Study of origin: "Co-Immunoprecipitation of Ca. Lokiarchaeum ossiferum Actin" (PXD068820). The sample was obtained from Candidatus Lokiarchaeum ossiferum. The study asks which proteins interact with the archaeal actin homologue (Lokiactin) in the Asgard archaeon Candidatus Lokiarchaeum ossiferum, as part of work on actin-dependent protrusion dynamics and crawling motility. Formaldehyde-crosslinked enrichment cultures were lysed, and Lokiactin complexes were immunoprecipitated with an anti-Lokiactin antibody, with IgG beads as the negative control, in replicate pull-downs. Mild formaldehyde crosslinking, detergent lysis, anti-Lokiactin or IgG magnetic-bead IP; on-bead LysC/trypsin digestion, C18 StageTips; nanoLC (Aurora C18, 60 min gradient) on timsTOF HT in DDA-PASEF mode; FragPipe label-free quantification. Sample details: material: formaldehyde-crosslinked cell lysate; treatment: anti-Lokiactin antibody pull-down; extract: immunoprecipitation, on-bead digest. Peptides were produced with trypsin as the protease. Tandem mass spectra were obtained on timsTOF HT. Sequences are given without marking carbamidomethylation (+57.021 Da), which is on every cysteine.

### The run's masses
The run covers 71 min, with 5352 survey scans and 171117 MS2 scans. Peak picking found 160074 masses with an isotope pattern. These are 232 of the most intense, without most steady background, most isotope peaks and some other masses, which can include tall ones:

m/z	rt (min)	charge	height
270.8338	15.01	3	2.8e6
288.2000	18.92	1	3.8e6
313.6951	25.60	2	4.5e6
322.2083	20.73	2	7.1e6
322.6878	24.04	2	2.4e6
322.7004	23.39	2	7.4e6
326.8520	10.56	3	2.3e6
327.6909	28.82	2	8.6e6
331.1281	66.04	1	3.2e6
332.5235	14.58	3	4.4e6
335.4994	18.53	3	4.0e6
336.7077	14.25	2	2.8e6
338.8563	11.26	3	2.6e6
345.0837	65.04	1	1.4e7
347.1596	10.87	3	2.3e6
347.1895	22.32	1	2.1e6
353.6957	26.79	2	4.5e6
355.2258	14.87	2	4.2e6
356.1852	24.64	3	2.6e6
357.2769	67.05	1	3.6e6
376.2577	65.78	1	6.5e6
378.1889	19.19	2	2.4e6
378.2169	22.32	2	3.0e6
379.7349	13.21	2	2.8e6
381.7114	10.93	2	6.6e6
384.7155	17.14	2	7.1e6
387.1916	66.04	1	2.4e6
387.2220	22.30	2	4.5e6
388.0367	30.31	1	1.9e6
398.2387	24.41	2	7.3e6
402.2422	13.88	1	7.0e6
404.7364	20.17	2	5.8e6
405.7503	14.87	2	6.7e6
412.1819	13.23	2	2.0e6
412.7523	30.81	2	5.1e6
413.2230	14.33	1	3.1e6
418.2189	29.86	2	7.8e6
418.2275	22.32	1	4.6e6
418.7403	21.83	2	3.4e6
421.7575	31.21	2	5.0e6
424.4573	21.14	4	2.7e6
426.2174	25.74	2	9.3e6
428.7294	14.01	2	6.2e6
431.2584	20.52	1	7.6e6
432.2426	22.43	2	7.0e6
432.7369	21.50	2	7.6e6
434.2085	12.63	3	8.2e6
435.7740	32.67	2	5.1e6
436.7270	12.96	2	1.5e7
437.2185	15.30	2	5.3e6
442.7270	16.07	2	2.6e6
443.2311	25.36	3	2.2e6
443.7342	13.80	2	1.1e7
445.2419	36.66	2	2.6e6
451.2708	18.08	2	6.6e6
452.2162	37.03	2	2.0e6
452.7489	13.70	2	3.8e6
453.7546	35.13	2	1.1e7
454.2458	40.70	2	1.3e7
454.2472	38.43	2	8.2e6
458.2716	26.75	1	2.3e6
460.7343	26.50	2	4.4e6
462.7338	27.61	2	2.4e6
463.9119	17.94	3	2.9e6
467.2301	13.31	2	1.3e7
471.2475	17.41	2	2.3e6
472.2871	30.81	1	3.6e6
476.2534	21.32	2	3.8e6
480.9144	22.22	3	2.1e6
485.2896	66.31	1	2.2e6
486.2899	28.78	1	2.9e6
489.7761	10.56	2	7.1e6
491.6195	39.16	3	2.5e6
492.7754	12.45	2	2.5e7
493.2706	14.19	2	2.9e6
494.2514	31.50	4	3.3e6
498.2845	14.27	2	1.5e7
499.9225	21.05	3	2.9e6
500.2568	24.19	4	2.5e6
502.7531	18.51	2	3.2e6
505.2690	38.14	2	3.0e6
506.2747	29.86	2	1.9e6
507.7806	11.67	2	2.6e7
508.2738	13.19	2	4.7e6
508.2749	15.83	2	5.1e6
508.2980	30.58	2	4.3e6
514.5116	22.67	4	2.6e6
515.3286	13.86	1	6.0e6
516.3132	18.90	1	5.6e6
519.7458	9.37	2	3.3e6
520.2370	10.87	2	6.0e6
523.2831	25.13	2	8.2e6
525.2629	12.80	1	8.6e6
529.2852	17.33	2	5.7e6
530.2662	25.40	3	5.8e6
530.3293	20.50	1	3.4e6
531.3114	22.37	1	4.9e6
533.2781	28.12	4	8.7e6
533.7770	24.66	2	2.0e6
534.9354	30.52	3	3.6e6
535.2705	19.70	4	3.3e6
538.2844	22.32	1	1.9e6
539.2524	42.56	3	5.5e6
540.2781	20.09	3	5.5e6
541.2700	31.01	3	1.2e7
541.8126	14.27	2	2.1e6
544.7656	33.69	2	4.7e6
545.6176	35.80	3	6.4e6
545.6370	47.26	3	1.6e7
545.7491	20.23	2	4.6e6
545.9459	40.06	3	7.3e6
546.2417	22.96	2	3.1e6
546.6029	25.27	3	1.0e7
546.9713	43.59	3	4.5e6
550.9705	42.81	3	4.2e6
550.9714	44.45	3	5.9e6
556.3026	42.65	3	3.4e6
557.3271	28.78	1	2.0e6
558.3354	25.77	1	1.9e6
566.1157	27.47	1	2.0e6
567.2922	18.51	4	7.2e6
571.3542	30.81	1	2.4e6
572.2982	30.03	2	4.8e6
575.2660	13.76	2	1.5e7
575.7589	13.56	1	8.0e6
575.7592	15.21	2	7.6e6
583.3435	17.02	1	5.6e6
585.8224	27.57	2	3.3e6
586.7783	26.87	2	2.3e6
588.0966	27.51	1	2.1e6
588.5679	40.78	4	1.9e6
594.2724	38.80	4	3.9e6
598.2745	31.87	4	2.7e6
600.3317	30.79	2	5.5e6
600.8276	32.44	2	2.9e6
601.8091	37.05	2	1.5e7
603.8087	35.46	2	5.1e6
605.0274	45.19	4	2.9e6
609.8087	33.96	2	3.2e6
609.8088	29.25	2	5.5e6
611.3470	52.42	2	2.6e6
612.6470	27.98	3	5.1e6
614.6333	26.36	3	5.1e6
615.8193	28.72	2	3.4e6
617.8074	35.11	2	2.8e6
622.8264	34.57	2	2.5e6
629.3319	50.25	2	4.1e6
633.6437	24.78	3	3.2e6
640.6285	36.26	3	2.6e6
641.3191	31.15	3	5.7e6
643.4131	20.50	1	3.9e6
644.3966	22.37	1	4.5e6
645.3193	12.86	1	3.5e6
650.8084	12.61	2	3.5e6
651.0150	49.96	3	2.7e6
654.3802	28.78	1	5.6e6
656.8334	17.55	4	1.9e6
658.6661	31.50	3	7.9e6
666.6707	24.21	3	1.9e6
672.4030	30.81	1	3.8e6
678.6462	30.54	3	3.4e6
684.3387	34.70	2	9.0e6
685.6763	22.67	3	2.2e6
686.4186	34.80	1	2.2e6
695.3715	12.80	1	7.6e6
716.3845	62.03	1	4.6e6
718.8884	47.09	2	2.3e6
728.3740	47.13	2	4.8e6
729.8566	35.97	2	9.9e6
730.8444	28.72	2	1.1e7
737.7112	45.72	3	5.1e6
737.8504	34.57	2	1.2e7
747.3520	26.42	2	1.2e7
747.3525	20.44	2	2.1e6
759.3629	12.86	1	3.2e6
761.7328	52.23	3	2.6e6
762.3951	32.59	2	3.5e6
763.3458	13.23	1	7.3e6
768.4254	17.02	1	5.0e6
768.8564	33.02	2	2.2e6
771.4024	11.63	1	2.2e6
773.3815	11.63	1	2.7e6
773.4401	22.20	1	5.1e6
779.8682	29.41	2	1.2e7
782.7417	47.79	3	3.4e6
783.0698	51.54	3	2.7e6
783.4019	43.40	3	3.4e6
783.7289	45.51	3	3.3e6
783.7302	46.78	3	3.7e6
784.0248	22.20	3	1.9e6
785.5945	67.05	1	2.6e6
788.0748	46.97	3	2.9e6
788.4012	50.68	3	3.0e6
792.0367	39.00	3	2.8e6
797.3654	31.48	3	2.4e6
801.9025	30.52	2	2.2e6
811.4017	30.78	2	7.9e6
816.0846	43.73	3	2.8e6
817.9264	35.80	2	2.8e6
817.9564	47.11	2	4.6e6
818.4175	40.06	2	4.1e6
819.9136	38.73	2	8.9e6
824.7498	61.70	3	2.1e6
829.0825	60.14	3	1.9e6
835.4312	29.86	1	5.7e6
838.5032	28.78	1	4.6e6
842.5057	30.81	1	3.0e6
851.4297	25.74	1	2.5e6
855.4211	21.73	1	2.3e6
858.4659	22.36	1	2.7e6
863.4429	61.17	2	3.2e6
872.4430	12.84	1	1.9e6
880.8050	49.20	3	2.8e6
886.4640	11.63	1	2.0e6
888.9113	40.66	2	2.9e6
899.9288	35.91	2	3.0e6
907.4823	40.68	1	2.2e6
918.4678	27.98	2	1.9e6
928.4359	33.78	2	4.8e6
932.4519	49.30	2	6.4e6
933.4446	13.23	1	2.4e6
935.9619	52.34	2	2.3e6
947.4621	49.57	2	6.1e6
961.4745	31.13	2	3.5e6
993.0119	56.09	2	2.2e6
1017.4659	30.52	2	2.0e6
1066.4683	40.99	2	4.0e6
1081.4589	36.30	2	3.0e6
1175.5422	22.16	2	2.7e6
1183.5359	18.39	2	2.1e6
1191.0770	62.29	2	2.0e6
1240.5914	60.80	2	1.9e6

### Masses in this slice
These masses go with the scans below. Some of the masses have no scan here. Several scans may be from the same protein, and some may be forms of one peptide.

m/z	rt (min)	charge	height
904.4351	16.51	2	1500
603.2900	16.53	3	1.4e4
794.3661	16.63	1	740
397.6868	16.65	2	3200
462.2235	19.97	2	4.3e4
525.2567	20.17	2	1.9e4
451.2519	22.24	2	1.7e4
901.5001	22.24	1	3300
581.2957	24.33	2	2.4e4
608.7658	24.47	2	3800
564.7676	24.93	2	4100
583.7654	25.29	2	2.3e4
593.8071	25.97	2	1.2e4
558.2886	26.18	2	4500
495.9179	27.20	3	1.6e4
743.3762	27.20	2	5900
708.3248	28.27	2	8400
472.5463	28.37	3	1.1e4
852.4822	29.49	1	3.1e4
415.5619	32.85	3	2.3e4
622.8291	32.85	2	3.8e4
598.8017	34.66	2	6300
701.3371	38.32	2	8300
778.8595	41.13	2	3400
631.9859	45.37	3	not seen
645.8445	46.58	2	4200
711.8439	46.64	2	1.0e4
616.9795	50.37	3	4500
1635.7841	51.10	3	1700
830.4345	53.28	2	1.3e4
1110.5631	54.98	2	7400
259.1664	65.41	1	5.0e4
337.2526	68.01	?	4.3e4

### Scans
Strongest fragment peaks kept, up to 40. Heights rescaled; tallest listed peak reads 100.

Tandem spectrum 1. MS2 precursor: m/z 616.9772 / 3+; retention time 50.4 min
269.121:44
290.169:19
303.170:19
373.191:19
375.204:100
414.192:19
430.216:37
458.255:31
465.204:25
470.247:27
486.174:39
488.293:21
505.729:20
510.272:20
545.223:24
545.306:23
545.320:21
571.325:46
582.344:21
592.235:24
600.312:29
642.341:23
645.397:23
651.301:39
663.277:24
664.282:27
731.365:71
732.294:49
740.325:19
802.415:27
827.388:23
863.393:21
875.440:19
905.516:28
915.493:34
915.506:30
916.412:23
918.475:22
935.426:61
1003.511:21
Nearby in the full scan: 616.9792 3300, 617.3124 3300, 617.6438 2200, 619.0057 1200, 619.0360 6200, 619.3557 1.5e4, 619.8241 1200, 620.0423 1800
Identified fragments: 375.204 = y3 | 731.365 = y7 | 732.294 = b8-H2O | 915.493 = y9 | 458.255 = y9++ | 802.415 = y8 | 663.277 = b7 | 592.235 = b6 | 916.412 = b10-H2O | 545.306 = y5 | 488.293 = y4 | 863.393 = b9
Peptide candidates:
#1 CASTTAASLALADAGIPMK [confident, 99%]

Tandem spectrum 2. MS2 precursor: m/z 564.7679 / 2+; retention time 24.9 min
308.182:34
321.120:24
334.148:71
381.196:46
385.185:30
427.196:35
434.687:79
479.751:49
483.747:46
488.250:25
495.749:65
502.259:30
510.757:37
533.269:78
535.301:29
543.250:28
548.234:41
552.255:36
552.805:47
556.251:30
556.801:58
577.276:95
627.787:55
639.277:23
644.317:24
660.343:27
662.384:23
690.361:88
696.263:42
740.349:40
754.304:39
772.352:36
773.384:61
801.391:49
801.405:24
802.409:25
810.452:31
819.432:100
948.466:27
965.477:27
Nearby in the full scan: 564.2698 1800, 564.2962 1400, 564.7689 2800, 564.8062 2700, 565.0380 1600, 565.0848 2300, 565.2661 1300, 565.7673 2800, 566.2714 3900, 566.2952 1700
Identified fragments: 577.276 = y5 | 690.361 = y6 | 754.304 = b6 | 552.255 = b4 | 556.251 = parent-NH3++ | 965.477 = y8 | 488.250 = b4-CH4SO | 802.409 = y7-NH3 isotope | 801.405 = y7-NH3 | 639.277 = b5
Peptide candidates:
#1 YM(ox)QISDEVK [probable, 95%]

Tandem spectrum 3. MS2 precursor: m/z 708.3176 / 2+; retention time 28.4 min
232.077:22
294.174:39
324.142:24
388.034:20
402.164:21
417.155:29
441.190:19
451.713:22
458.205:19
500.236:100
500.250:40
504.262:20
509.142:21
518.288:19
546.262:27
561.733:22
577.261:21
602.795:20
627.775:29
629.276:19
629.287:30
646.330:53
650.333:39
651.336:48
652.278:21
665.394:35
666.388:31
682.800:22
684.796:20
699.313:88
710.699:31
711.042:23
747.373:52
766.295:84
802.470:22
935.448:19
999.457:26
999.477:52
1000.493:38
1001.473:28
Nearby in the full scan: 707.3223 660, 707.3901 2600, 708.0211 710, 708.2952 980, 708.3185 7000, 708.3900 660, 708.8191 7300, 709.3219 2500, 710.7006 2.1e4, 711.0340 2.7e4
Identified fragments: 500.236 = y8++ | 699.313 = parent-H2O++ | 766.295 = b7 | 999.477 = y8 | 650.333 = y5 | 629.287 = y10++ | 417.155 = b4 | 451.713 = y7++ | 561.733 = b10++
Peptide candidates:
#1 GTEEPHDPVCFK [probable, 90%]

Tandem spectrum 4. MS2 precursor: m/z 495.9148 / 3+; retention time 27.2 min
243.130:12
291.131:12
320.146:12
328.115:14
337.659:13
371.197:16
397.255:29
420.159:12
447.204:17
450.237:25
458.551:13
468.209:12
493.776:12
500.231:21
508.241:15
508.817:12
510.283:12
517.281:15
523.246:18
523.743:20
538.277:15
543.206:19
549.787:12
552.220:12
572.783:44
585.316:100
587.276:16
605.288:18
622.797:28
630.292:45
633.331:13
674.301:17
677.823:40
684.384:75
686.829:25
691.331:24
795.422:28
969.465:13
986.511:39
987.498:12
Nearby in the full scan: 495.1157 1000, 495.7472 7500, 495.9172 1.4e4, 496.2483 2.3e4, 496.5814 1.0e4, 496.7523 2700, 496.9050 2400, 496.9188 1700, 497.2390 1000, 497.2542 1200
Identified fragments: 585.316 = y5 | 684.384 = y6 | 677.823 = y12-H2O++ | 986.511 = y9 | 397.255 = y3 | 795.422 = y7-NH3 | 622.797 = y11++ | 450.237 = y8++ | 686.829 = y12++ | 500.231 = b4 | 674.301 = b6 | 371.197 = b3 | 587.276 = b5 | 969.465 = y9-NH3 | 510.283 = y4-H2O
Peptide candidates:
#1 LQEESSQVGMHLK [confident, 99%]

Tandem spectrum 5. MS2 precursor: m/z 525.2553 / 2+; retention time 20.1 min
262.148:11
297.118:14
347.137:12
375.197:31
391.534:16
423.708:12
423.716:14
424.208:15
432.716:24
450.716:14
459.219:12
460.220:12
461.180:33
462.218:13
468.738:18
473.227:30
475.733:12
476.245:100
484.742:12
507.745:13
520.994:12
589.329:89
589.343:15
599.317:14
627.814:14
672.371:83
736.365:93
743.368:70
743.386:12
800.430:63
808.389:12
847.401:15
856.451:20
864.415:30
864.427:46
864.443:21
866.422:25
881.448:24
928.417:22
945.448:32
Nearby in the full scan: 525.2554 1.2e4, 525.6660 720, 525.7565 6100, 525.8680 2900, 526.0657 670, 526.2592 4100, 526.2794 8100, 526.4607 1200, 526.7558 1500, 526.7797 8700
Identified fragments: 476.245 = y4 | 460.220 = b4 | 347.137 = b3 | 459.219 = y4-NH3
Peptide candidates:
#1 QMSLNQNSK [possible, 40%]

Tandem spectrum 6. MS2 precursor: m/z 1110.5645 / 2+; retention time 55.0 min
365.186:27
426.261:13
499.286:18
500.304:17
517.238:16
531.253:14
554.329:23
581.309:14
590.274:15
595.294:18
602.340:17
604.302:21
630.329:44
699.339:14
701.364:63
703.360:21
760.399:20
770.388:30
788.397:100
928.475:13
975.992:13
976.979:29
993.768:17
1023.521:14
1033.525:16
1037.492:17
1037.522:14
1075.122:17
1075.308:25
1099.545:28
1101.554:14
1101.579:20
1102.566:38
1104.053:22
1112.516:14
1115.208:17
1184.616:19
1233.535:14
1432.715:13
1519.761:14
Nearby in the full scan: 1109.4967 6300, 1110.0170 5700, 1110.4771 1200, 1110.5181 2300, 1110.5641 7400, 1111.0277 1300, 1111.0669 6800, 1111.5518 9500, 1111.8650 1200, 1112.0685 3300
Identified fragments: 788.397 = b9 | 701.364 = b8 | 630.329 = b7 | 770.388 = b9-H2O | 365.186 = y3 | 760.399 = y15++ | 499.286 = b6 | 1101.554 = parent-H2O++ | 1519.761 = y15 | 1023.521 = y21-H2O++ | 1037.522 = y10 | 975.992 = y20++ | 1432.715 = y14
Peptide candidates:
#1 GVITAGMASPLNAGAATCVLMSK [probable, 90%]

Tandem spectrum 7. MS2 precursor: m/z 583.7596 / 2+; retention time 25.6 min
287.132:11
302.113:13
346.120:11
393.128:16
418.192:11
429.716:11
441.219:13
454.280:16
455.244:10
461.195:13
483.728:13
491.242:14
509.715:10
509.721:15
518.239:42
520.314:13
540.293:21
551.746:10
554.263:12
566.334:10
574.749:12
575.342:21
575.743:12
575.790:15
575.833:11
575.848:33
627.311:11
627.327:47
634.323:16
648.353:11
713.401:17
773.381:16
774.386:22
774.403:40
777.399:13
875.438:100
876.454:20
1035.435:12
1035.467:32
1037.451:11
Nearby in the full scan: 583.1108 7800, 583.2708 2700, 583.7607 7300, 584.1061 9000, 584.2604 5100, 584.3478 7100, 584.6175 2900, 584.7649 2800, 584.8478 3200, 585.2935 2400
Identified fragments: 875.438 = y7 | 627.327 = y5 | 518.239 = y8++ | 1035.467 = y8 | 774.386 = y6 | 540.293 = y4 | 393.128 = b3 | 509.721 = y8-NH3++ | 441.219 = y3 | 574.749 = parent-H2O++ | 287.132 = y2-NH3 | 429.716 = y7-NH3++
Peptide candidates:
#1 MCTFSVHER [confident, 99%]

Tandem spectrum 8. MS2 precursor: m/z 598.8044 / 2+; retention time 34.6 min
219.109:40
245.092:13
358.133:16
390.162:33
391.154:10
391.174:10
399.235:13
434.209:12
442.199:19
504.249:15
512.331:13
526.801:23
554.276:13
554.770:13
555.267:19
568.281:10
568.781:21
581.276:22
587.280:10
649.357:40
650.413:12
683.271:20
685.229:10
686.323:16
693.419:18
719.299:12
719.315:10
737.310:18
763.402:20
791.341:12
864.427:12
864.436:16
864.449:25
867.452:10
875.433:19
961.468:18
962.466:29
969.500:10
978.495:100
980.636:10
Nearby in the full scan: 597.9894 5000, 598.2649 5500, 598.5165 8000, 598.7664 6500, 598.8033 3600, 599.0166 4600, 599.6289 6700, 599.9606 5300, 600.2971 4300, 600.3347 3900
Identified fragments: 978.495 = y8 | 649.357 = y5 | 864.449 = y7 | 763.402 = y6 | 961.468 = y8-NH3 | 554.770 = y9-NH3++ | 554.276 = y9-H2O++ | 434.209 = b4 | 791.341 = b7-NH3
Peptide candidates:
#1 AFNTNPYEIK [probable, 90%]

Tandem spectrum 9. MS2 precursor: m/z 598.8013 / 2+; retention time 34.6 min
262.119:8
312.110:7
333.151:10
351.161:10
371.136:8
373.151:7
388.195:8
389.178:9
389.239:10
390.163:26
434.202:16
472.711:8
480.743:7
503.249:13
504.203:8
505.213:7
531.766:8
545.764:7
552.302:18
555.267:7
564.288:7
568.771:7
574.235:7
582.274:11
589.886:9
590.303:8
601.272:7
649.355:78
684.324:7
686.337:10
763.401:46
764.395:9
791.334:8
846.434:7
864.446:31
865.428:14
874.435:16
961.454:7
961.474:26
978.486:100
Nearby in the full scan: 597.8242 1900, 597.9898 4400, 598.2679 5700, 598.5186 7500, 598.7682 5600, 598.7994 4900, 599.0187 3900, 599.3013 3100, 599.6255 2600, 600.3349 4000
Same precursor as scan 8 and at about the same time. Shared peaks include scan 8's b4, y5, y6, y7 and y8.
Identified fragments: 978.486 = y8 | 649.355 = y5 | 763.401 = y6 | 864.446 = y7 | 390.163 = int(PYE) | 552.302 = y4 | 434.202 = b4 | 503.249 = int(PYEI) | 389.239 = y3 | 791.334 = b7-NH3 | 262.119 = int(FN) | 961.454 = y8-NH3 | 846.434 = y7-H2O | 480.743 = y8-H2O++
Peptide candidates:
#1 AFNTNPYEIK [confident, 99%]

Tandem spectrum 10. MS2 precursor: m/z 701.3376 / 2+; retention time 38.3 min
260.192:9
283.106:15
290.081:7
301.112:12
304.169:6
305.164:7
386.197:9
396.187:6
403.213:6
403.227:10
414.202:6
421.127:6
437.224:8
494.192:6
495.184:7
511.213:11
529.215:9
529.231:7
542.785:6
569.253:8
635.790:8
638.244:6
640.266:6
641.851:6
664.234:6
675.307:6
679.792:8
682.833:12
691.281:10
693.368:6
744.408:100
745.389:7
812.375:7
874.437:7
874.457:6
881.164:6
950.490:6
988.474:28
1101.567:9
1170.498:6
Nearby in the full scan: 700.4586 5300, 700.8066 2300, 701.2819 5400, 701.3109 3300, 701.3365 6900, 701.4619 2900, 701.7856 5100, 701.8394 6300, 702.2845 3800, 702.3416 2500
Identified fragments: 744.408 = y6 | 988.474 = y8 | 283.106 = b3-H2O | 301.112 = b3 | 511.213 = b5-H2O | 403.227 = y3 | 1101.567 = y9 | 386.197 = y3-NH3 | 437.224 = y7++ | 529.231 = b5 | 396.187 = b4-H2O | 414.202 = b4 | 640.266 = b6-H2O
Peptide candidates:
#1 EGNLDEPMLVER [probable, 90%]

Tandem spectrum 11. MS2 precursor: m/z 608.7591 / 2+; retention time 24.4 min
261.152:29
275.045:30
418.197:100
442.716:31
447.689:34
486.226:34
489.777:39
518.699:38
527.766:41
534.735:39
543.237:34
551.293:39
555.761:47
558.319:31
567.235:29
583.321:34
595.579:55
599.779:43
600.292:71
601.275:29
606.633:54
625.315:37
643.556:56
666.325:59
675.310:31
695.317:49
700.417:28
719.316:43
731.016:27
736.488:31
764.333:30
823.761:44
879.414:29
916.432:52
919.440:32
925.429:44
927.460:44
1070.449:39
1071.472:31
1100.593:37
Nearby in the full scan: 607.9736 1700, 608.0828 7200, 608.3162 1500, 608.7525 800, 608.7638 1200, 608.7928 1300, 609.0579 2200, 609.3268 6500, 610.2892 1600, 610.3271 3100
Identified fragments: 925.429 = y8 | 534.735 = y9-NH3++ | 543.237 = y9++
Peptide candidates:
#1 MCSFAQESTR [possible, 60%]

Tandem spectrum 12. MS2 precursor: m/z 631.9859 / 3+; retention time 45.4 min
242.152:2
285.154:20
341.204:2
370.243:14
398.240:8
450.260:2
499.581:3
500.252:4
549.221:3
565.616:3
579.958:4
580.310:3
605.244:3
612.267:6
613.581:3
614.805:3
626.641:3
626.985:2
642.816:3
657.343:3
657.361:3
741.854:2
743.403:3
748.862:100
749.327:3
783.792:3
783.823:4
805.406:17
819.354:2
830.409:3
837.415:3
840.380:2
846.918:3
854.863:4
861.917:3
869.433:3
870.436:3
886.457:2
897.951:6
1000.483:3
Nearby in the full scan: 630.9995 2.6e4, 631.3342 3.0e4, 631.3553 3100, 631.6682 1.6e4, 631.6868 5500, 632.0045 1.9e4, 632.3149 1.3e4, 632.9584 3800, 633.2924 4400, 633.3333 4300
Identified fragments: 748.862 = y13++ | 285.154 = b3 | 805.406 = y14++ | 370.243 = a4 | 398.240 = b4 | 897.951 = y16++ | 612.267 = int(PDGNID) | 579.958 = y15+++ | 642.816 = y11++ | 1000.483 = y8 | 657.343 = y5 | 869.433 = y15++ | 242.152 = int(QI)
Peptide candidates:
#1 VGQIPDGNIDIDTHMLR [probable, 90%]

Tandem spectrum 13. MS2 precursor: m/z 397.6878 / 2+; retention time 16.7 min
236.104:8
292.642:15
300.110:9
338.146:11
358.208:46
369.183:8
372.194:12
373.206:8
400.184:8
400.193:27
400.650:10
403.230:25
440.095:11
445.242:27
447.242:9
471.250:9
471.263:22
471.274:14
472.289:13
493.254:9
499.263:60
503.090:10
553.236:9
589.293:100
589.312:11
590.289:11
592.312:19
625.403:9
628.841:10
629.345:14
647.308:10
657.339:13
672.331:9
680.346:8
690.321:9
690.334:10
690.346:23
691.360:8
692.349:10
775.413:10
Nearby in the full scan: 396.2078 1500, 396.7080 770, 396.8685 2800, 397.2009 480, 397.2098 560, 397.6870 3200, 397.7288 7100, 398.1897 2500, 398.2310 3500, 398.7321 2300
Identified fragments: 358.208 = y3 | 445.242 = y4 | 592.312 = y5
Peptide candidates:
#1 DSFSPNK [probable, 90%]

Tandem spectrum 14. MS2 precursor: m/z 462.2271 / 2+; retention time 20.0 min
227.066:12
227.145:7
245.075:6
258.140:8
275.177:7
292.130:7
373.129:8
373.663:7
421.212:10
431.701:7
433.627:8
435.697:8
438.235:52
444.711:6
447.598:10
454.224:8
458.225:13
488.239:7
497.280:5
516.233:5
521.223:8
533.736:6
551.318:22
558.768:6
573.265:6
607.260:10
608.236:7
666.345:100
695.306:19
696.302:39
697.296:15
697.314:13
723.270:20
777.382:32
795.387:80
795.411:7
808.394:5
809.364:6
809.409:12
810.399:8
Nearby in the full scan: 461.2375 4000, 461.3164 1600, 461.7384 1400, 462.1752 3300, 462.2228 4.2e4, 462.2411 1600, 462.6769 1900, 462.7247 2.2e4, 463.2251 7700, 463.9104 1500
Identified fragments: 666.345 = y5 | 795.387 = y6 | 438.235 = y3 | 777.382 = y6-H2O | 551.318 = y4 | 227.066 = int(ED-H2O) | 421.212 = y3-NH3 | 521.223 = int(EDIY) | 258.140 = y2-NH3 | 292.130 = int(YQ) | 245.075 = int(ED)
Peptide candidates:
#1 GAEDIYQK [probable, 95%]

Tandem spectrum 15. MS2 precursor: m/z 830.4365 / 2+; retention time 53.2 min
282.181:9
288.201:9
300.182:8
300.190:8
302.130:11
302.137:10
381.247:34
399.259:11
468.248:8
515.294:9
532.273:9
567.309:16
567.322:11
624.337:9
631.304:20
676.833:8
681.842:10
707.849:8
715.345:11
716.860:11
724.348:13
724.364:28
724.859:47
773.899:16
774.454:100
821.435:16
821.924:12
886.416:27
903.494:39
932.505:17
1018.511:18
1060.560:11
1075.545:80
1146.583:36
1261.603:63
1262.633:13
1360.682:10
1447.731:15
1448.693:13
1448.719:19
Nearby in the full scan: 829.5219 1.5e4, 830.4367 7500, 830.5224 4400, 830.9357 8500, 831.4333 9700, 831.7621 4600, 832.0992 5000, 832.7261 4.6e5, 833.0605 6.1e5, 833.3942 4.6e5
Identified fragments: 774.454 = y6 | 1075.545 = y9 | 1261.603 = y11 | 724.859 = y13++ isotope | 903.494 = y7 | 1146.583 = y10 | 381.247 = b4-H2O | 724.364 = y13++ | 886.416 = b9 | 631.304 = y11++ | 1018.511 = y8 | 773.899 = y14++ | 567.309 = b6-H2O | 821.435 = parent-H2O++ | 1447.731 = y13 | 821.924 = parent-NH3++ | 399.259 = b4 | 715.345 = y13-H2O++ | 1360.682 = y12 | 302.137 = int(SVD) | 288.201 = y2 | 282.181 = b3-H2O | 624.337 = b7-H2O | 300.190 = b3
Peptide candidates:
#1 IVSVDAGDEPIEFLR [confident, 99%]

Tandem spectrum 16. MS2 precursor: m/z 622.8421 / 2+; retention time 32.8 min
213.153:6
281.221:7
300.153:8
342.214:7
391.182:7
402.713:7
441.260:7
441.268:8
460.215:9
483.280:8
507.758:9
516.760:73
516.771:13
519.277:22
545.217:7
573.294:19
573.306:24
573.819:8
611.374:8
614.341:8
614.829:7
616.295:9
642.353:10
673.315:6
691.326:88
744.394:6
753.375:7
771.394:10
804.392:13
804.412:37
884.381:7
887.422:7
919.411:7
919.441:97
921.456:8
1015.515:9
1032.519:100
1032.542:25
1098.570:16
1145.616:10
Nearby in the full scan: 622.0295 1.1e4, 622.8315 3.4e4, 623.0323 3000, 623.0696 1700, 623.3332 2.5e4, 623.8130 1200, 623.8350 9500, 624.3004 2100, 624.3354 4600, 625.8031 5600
Identified fragments: 1032.519 = y9 | 919.441 = y8 | 691.326 = y6 | 516.760 = y9++ | 804.412 = y7 | 573.306 = y10++ | 519.277 = y4 | 1098.570 = b10 | 1145.616 = y10 | 616.295 = y5-H2O | 507.758 = y9-H2O++ | 460.215 = y8++ | 441.268 = b4 | 611.374 = b6 | 391.182 = y3 | 402.713 = y7++ | 673.315 = y6-H2O
Peptide candidates:
#1 VILDLGDKEDK [confident, 99%]

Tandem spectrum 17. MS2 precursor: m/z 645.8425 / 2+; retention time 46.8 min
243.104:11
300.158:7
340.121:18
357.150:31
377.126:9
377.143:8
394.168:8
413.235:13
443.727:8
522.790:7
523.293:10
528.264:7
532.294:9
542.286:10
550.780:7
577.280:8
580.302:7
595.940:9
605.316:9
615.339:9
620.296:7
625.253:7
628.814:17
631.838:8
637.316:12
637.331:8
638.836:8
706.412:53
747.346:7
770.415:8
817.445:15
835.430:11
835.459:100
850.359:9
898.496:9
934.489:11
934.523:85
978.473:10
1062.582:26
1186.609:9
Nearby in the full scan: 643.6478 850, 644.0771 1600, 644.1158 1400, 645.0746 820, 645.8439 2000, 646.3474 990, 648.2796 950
Identified fragments: 835.459 = y7 | 934.523 = y8 | 706.412 = y6 | 357.150 = b3 | 1062.582 = y9 | 340.121 = b3-NH3 | 817.445 = y7-H2O | 580.302 = y10-NH3++ | 300.158 = int(EGL) | 522.790 = y9-H2O++ | 625.253 = b6-NH3
Peptide candidates:
#1 NNQVEGLELFK [probable, 90%]

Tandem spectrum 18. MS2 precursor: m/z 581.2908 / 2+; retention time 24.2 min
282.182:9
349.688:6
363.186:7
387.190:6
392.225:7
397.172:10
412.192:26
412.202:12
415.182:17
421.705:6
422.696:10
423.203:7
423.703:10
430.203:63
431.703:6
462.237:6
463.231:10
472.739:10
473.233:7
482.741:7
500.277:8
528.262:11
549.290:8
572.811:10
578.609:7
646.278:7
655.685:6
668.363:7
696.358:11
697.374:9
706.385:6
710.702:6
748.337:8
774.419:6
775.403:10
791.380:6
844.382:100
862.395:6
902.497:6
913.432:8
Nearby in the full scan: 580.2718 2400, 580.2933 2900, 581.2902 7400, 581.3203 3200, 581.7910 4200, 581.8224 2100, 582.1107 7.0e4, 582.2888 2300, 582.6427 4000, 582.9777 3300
Identified fragments: no assignments
Peptide candidates: no confident match

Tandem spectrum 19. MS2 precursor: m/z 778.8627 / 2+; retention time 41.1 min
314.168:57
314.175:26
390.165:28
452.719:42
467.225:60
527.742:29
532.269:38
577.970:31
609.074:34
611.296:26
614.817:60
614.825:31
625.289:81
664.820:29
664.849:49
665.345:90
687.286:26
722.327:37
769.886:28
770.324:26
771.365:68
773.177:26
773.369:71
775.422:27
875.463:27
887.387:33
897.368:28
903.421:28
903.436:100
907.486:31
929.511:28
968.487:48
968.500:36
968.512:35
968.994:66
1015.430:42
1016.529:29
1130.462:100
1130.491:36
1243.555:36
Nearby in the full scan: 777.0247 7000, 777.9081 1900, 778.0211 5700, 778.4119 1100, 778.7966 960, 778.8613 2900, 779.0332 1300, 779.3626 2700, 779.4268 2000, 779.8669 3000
Identified fragments: 1130.462 = y9 | 625.289 = y5 | 467.225 = y3 | 314.168 = b3 | 1015.430 = y8 | 722.327 = y12++ | 1243.555 = y10 | 887.387 = y7
Peptide candidates:
#1 IAELDQDFGTYER [confident, 99%]

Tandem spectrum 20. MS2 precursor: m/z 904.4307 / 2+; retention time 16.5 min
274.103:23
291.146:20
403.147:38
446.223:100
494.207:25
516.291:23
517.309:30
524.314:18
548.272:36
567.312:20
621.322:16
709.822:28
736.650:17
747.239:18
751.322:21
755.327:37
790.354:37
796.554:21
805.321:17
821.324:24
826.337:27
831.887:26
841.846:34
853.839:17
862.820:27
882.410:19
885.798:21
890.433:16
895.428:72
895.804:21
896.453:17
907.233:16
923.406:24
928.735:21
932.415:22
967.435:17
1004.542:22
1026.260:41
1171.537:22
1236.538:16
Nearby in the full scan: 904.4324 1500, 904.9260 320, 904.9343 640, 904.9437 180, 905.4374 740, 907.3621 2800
Identified fragments: 446.223 = b4 | 895.428 = parent-H2O++ | 890.433 = y8
Peptide candidates:
#1 TKTDTNQESTEETPVK [possible, 60%]

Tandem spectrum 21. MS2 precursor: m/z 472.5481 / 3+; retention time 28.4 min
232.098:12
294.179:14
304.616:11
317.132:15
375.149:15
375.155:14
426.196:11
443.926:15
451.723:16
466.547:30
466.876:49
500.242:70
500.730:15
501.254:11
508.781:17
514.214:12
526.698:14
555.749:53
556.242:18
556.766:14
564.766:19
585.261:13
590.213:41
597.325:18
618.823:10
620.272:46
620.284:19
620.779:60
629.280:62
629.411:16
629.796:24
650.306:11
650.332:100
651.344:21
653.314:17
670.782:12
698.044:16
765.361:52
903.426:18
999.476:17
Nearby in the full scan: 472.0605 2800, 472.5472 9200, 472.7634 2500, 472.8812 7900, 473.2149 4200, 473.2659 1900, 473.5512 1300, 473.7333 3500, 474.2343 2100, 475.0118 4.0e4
Same neutral mass as scan 3, at another charge and at about the same time. The peaks in common include scan 3's y5, y8, y8++ and y10++.
Identified fragments: 650.332 = y5 | 500.242 = y8++ | 629.280 = y10++ | 620.779 = y10-NH3++ | 555.749 = y9-H2O++ | 765.361 = y6 | 466.876 = parent-NH3+++ | 620.272 = y10-H2O++ | 466.547 = parent-H2O+++ | 564.766 = y9++ | 556.242 = y9-NH3++ | 999.476 = y8 | 317.132 = b6-H2O++ | 294.179 = y2 | 514.214 = b5
Peptide candidates:
#1 GTEEPHDPVCFK [confident, 99%]

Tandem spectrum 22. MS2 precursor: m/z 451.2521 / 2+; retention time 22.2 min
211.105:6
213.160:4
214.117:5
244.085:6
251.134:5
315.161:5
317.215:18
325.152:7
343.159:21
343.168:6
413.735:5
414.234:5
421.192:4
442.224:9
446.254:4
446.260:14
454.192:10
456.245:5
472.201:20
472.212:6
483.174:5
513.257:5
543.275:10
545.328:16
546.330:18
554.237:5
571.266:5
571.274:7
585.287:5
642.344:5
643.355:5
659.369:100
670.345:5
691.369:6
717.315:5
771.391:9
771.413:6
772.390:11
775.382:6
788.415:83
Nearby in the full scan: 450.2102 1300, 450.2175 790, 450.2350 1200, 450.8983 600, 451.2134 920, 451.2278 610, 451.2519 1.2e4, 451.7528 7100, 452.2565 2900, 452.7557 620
Identified fragments: 659.369 = y6 | 788.415 = y7 | 343.159 = int(ENV) | 472.201 = int(ENVE) | 317.215 = y3 | 545.328 = y5 | 446.260 = y4 | 771.391 = y7-NH3 | 325.152 = int(ENV-H2O) | 585.287 = b5 | 642.344 = y6-NH3 | 456.245 = b4 | 214.117 = int(NV)
Peptide candidates:
#1 IENVEVAK [confident, 99%]

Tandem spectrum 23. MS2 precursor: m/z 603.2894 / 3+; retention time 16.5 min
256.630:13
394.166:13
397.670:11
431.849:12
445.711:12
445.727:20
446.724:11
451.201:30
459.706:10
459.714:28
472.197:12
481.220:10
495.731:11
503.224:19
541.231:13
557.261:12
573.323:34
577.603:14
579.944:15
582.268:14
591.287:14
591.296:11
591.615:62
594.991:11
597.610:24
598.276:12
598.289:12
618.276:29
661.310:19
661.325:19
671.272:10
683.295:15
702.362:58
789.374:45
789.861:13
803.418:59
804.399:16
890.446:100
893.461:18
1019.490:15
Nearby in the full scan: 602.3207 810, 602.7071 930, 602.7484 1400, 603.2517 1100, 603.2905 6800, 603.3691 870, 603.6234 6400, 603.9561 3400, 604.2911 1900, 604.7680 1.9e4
Identified fragments: 890.446 = y8 | 803.418 = y7 | 702.362 = y6 | 789.374 = b7 | 573.323 = y5 | 451.201 = b8-NH3++ | 618.276 = b11++ | 459.714 = b8++ | 597.610 = parent-NH3+++ | 445.727 = y8++ | 503.224 = b9++ | 661.310 = b6 | 1019.490 = y9 | 789.861 = y14++
Peptide candidates:
#1 TKTDTNQESTEETPVK [probable, 90%]

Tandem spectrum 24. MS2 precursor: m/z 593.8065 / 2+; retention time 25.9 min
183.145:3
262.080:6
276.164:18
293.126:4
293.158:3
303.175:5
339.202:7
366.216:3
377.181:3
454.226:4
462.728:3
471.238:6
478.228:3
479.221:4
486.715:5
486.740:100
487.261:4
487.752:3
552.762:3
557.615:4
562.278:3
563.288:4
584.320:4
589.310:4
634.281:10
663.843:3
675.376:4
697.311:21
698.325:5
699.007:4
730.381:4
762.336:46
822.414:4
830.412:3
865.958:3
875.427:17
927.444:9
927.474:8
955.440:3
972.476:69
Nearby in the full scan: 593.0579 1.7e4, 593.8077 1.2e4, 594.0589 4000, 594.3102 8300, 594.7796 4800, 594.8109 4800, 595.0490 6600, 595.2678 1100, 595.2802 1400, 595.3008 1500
Identified fragments: no assignments
Peptide candidates: no reliable match

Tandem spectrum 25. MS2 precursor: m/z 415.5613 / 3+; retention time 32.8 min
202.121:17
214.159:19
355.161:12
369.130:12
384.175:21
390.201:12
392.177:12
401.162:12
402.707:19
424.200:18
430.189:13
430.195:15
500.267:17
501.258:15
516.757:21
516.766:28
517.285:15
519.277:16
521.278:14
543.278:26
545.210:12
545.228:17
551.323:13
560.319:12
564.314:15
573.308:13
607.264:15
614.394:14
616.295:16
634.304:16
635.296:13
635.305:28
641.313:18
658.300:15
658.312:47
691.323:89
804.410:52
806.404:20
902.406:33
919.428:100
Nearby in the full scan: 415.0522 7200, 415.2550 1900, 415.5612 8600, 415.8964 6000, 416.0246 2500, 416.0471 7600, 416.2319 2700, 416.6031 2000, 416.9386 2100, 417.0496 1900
The same neutral mass as scan 16, at another charge and at about the same time. Recurring here: that scan's y4, y6, y7, y7++, y8, y9++ and y10++.
Identified fragments: 919.428 = y8 | 691.323 = y6 | 804.410 = y7 | 902.406 = y8-NH3 | 516.766 = y9++ | 402.707 = y7++ | 634.304 = y5 | 519.277 = y4 | 616.295 = y5-H2O | 430.195 = int(GDKE) | 501.258 = y4-H2O | 573.308 = y10++
Peptide candidates:
#1 VILDLGDKEDK [confident, 99%]

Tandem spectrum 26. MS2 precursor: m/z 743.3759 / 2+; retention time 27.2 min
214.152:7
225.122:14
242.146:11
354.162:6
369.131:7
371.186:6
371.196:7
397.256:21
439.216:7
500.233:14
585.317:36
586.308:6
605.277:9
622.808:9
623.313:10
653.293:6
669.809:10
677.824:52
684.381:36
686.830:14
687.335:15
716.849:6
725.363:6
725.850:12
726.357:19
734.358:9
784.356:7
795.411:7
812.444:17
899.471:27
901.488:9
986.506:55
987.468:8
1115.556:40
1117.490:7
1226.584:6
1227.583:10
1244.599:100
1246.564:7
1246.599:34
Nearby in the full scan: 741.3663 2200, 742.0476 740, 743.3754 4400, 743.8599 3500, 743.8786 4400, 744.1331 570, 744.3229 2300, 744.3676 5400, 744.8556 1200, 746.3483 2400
The same neutral mass as scan 4, in a different charge state and at about the same time. Recurring here: that scan's b3, b4, y3, y5, y6, y9, y11++ and y12++.
Identified fragments: 1244.599 = y11 | 986.506 = y9 | 677.824 = y12-H2O++ | 1115.556 = y10 | 684.381 = y6 | 585.317 = y5 | 899.471 = y8 | 397.256 = y3 | 812.444 = y7 | 687.335 = y12++ isotope | 225.122 = b2-NH3 | 500.233 = b4 | 686.830 = y12++ | 242.146 = b2 | 623.313 = y11++ isotope | 1227.583 = y11-NH3 | 734.358 = parent-H2O++ | 622.808 = y11++ | 371.196 = b3 | 795.411 = y7-NH3 | 784.356 = b7-H2O | 214.152 = a2 | 354.162 = b3-NH3 | 1226.584 = y11-H2O
Peptide candidates:
#1 LQEESSQVGMHLK [confident, 99%]

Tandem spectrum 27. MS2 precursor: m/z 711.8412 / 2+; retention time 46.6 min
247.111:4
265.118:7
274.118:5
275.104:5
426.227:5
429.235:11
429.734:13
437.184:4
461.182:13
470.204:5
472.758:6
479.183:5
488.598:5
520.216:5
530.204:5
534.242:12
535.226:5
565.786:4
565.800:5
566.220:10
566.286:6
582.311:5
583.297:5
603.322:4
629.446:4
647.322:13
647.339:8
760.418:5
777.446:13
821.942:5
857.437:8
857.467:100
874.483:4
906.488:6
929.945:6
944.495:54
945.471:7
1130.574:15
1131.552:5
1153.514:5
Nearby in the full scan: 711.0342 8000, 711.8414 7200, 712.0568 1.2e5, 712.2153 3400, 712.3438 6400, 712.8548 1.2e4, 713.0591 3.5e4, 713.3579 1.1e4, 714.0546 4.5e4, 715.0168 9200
Identified fragments: 857.467 = y7 | 944.495 = y8 | 1130.574 = y9 | 461.182 = b3-H2O | 647.322 = y5 | 534.242 = y4 | 429.235 = y7++ | 566.220 = b4 | 265.118 = a2 | 472.758 = y8++ | 566.286 = y9++ isotope | 274.118 = int(WS) | 479.183 = b3 | 582.311 = int(PILEE) | 275.104 = b2-H2O | 760.418 = y6 | 437.184 = int(YWS) | 565.786 = y9++
Peptide candidates:
#1 EYWSPILEEEK [confident, 99%]

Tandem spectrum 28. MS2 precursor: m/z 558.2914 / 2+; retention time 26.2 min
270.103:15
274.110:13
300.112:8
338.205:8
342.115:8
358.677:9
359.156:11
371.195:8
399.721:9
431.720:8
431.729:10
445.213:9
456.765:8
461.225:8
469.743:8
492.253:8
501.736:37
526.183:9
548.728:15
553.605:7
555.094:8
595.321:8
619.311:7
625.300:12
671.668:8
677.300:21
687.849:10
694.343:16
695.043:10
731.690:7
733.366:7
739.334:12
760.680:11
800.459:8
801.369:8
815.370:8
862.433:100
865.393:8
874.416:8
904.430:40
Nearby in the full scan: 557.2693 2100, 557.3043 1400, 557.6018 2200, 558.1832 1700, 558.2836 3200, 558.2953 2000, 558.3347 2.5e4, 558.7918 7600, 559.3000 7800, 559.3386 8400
Identified fragments: 862.433 = y8 | 694.343 = y6 | 399.721 = y8-CH4SO++ | 431.720 = y8++
Peptide candidates:
#1 GPVPASEM(ox)ALK [possible, 60%]

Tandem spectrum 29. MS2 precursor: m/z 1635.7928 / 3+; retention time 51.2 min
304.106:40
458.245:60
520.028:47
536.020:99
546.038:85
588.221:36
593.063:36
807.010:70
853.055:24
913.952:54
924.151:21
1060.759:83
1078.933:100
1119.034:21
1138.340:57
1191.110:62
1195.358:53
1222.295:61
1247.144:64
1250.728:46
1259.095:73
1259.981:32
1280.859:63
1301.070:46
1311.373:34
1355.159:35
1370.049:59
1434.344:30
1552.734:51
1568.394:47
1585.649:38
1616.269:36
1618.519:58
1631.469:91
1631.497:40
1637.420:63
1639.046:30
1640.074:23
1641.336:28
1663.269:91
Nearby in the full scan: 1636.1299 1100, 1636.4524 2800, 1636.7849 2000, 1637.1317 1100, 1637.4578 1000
Identified fragments: no assignments
Peptide candidates: not identified

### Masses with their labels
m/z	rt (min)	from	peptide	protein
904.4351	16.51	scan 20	TKTDTNQESTEETPVK (uncertain)	Gelsolin-like domain-containing protein (A0ABY6HLJ2), if the peptide is right
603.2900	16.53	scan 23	TKTDTNQESTEETPVK	Gelsolin-like domain-containing protein (A0ABY6HLJ2)
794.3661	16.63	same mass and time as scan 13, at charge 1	DSFSPNK	Gelsolin-like domain-containing protein (A0ABY6HLJ2)
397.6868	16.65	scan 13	DSFSPNK	Gelsolin-like domain-containing protein (A0ABY6HLJ2)
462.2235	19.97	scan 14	GAEDIYQK	Ribonuclease PH (A0ABY6HS78)
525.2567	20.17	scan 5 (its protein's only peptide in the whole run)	QMSLNQNSK (only a guess)	L-seryl-tRNA(Sec) kinase (A0ABY6I233), if the peptide is right (rests on one peptide)
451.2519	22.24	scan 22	IENVEVAK	Ribonuclease PH (A0ABY6HS78)
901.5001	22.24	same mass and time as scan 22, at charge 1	IENVEVAK	Ribonuclease PH (A0ABY6HS78)
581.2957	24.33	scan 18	not assigned	-
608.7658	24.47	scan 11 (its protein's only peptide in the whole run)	MCSFAQESTR (uncertain)	FAD-dependent thymidylate synthase (A0ABY6HPC4), if the peptide is right (rests on one peptide)
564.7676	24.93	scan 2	YM(ox)QISDEVK	Ribonuclease PH (A0ABY6HS78)
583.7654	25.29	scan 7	MCTFSVHER	Ribonuclease PH (A0ABY6HS78)
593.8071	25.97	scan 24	not assigned	-
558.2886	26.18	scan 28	GPVPASEM(ox)ALK (uncertain)	3-ketoacyl-CoA thiolase (A0ABY6HRK5), if the peptide is right
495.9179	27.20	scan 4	LQEESSQVGMHLK	Gelsolin-like domain-containing protein (A0ABY6HLJ2)
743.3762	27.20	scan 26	LQEESSQVGMHLK	Gelsolin-like domain-containing protein (A0ABY6HLJ2)
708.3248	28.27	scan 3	GTEEPHDPVCFK	Ribonuclease PH (A0ABY6HS78)
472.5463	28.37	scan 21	GTEEPHDPVCFK	Ribonuclease PH (A0ABY6HS78)
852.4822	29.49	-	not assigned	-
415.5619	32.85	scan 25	VILDLGDKEDK	Ribonuclease PH (A0ABY6HS78)
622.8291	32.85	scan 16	VILDLGDKEDK	Ribonuclease PH (A0ABY6HS78)
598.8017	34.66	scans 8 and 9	AFNTNPYEIK	Gelsolin-like domain-containing protein (A0ABY6HLJ2)
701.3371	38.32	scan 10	EGNLDEPMLVER	3-ketoacyl-CoA thiolase (A0ABY6HRK5)
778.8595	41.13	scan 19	IAELDQDFGTYER	CTP synthase (glutamine hydrolyzing) (A0ABY6HQA9)
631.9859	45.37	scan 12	VGQIPDGNIDIDTHMLR	Gelsolin-like domain-containing protein (A0ABY6HLJ2)
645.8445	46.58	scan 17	NNQVEGLELFK	Gelsolin-like domain-containing protein (A0ABY6HLJ2)
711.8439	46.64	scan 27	EYWSPILEEEK	Gelsolin-like domain-containing protein (A0ABY6HLJ2)
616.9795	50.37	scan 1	CASTTAASLALADAGIPMK	Ribonuclease PH (A0ABY6HS78)
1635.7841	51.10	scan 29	not assigned	-
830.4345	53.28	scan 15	IVSVDAGDEPIEFLR	Gelsolin-like domain-containing protein (A0ABY6HLJ2)
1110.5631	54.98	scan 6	GVITAGMASPLNAGAATCVLMSK	3-ketoacyl-CoA thiolase (A0ABY6HRK5)
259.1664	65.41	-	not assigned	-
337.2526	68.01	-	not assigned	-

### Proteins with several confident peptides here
- Scans 1, 2, 3, 7, 14, 16, 21, 22 and 25: 7 peptides of Ribonuclease PH (NEF87_002550, A0ABY6HS78). These scans cover residues 6-17, 86-94, 143-161, 176-186, 227-234 and 243-259 of its 322 residues.
- Scans 4, 8, 9, 12, 13, 15, 17, 23, 26 and 27: 8 peptides of Gelsolin-like domain-containing protein (NEF87_000666, A0ABY6HLJ2). These scans cover residues 74-111, 148-158, 206-212, 274-290 and 295-321 of its 346 residues. Scan 20 may belong here too.
- Scans 6 and 10: 2 peptides of 3-ketoacyl-CoA thiolase (NEF87_002423, A0ABY6HRK5). These scans cover residues 223-234 and 281-303 of its 436 residues. Scan 28 may belong here too.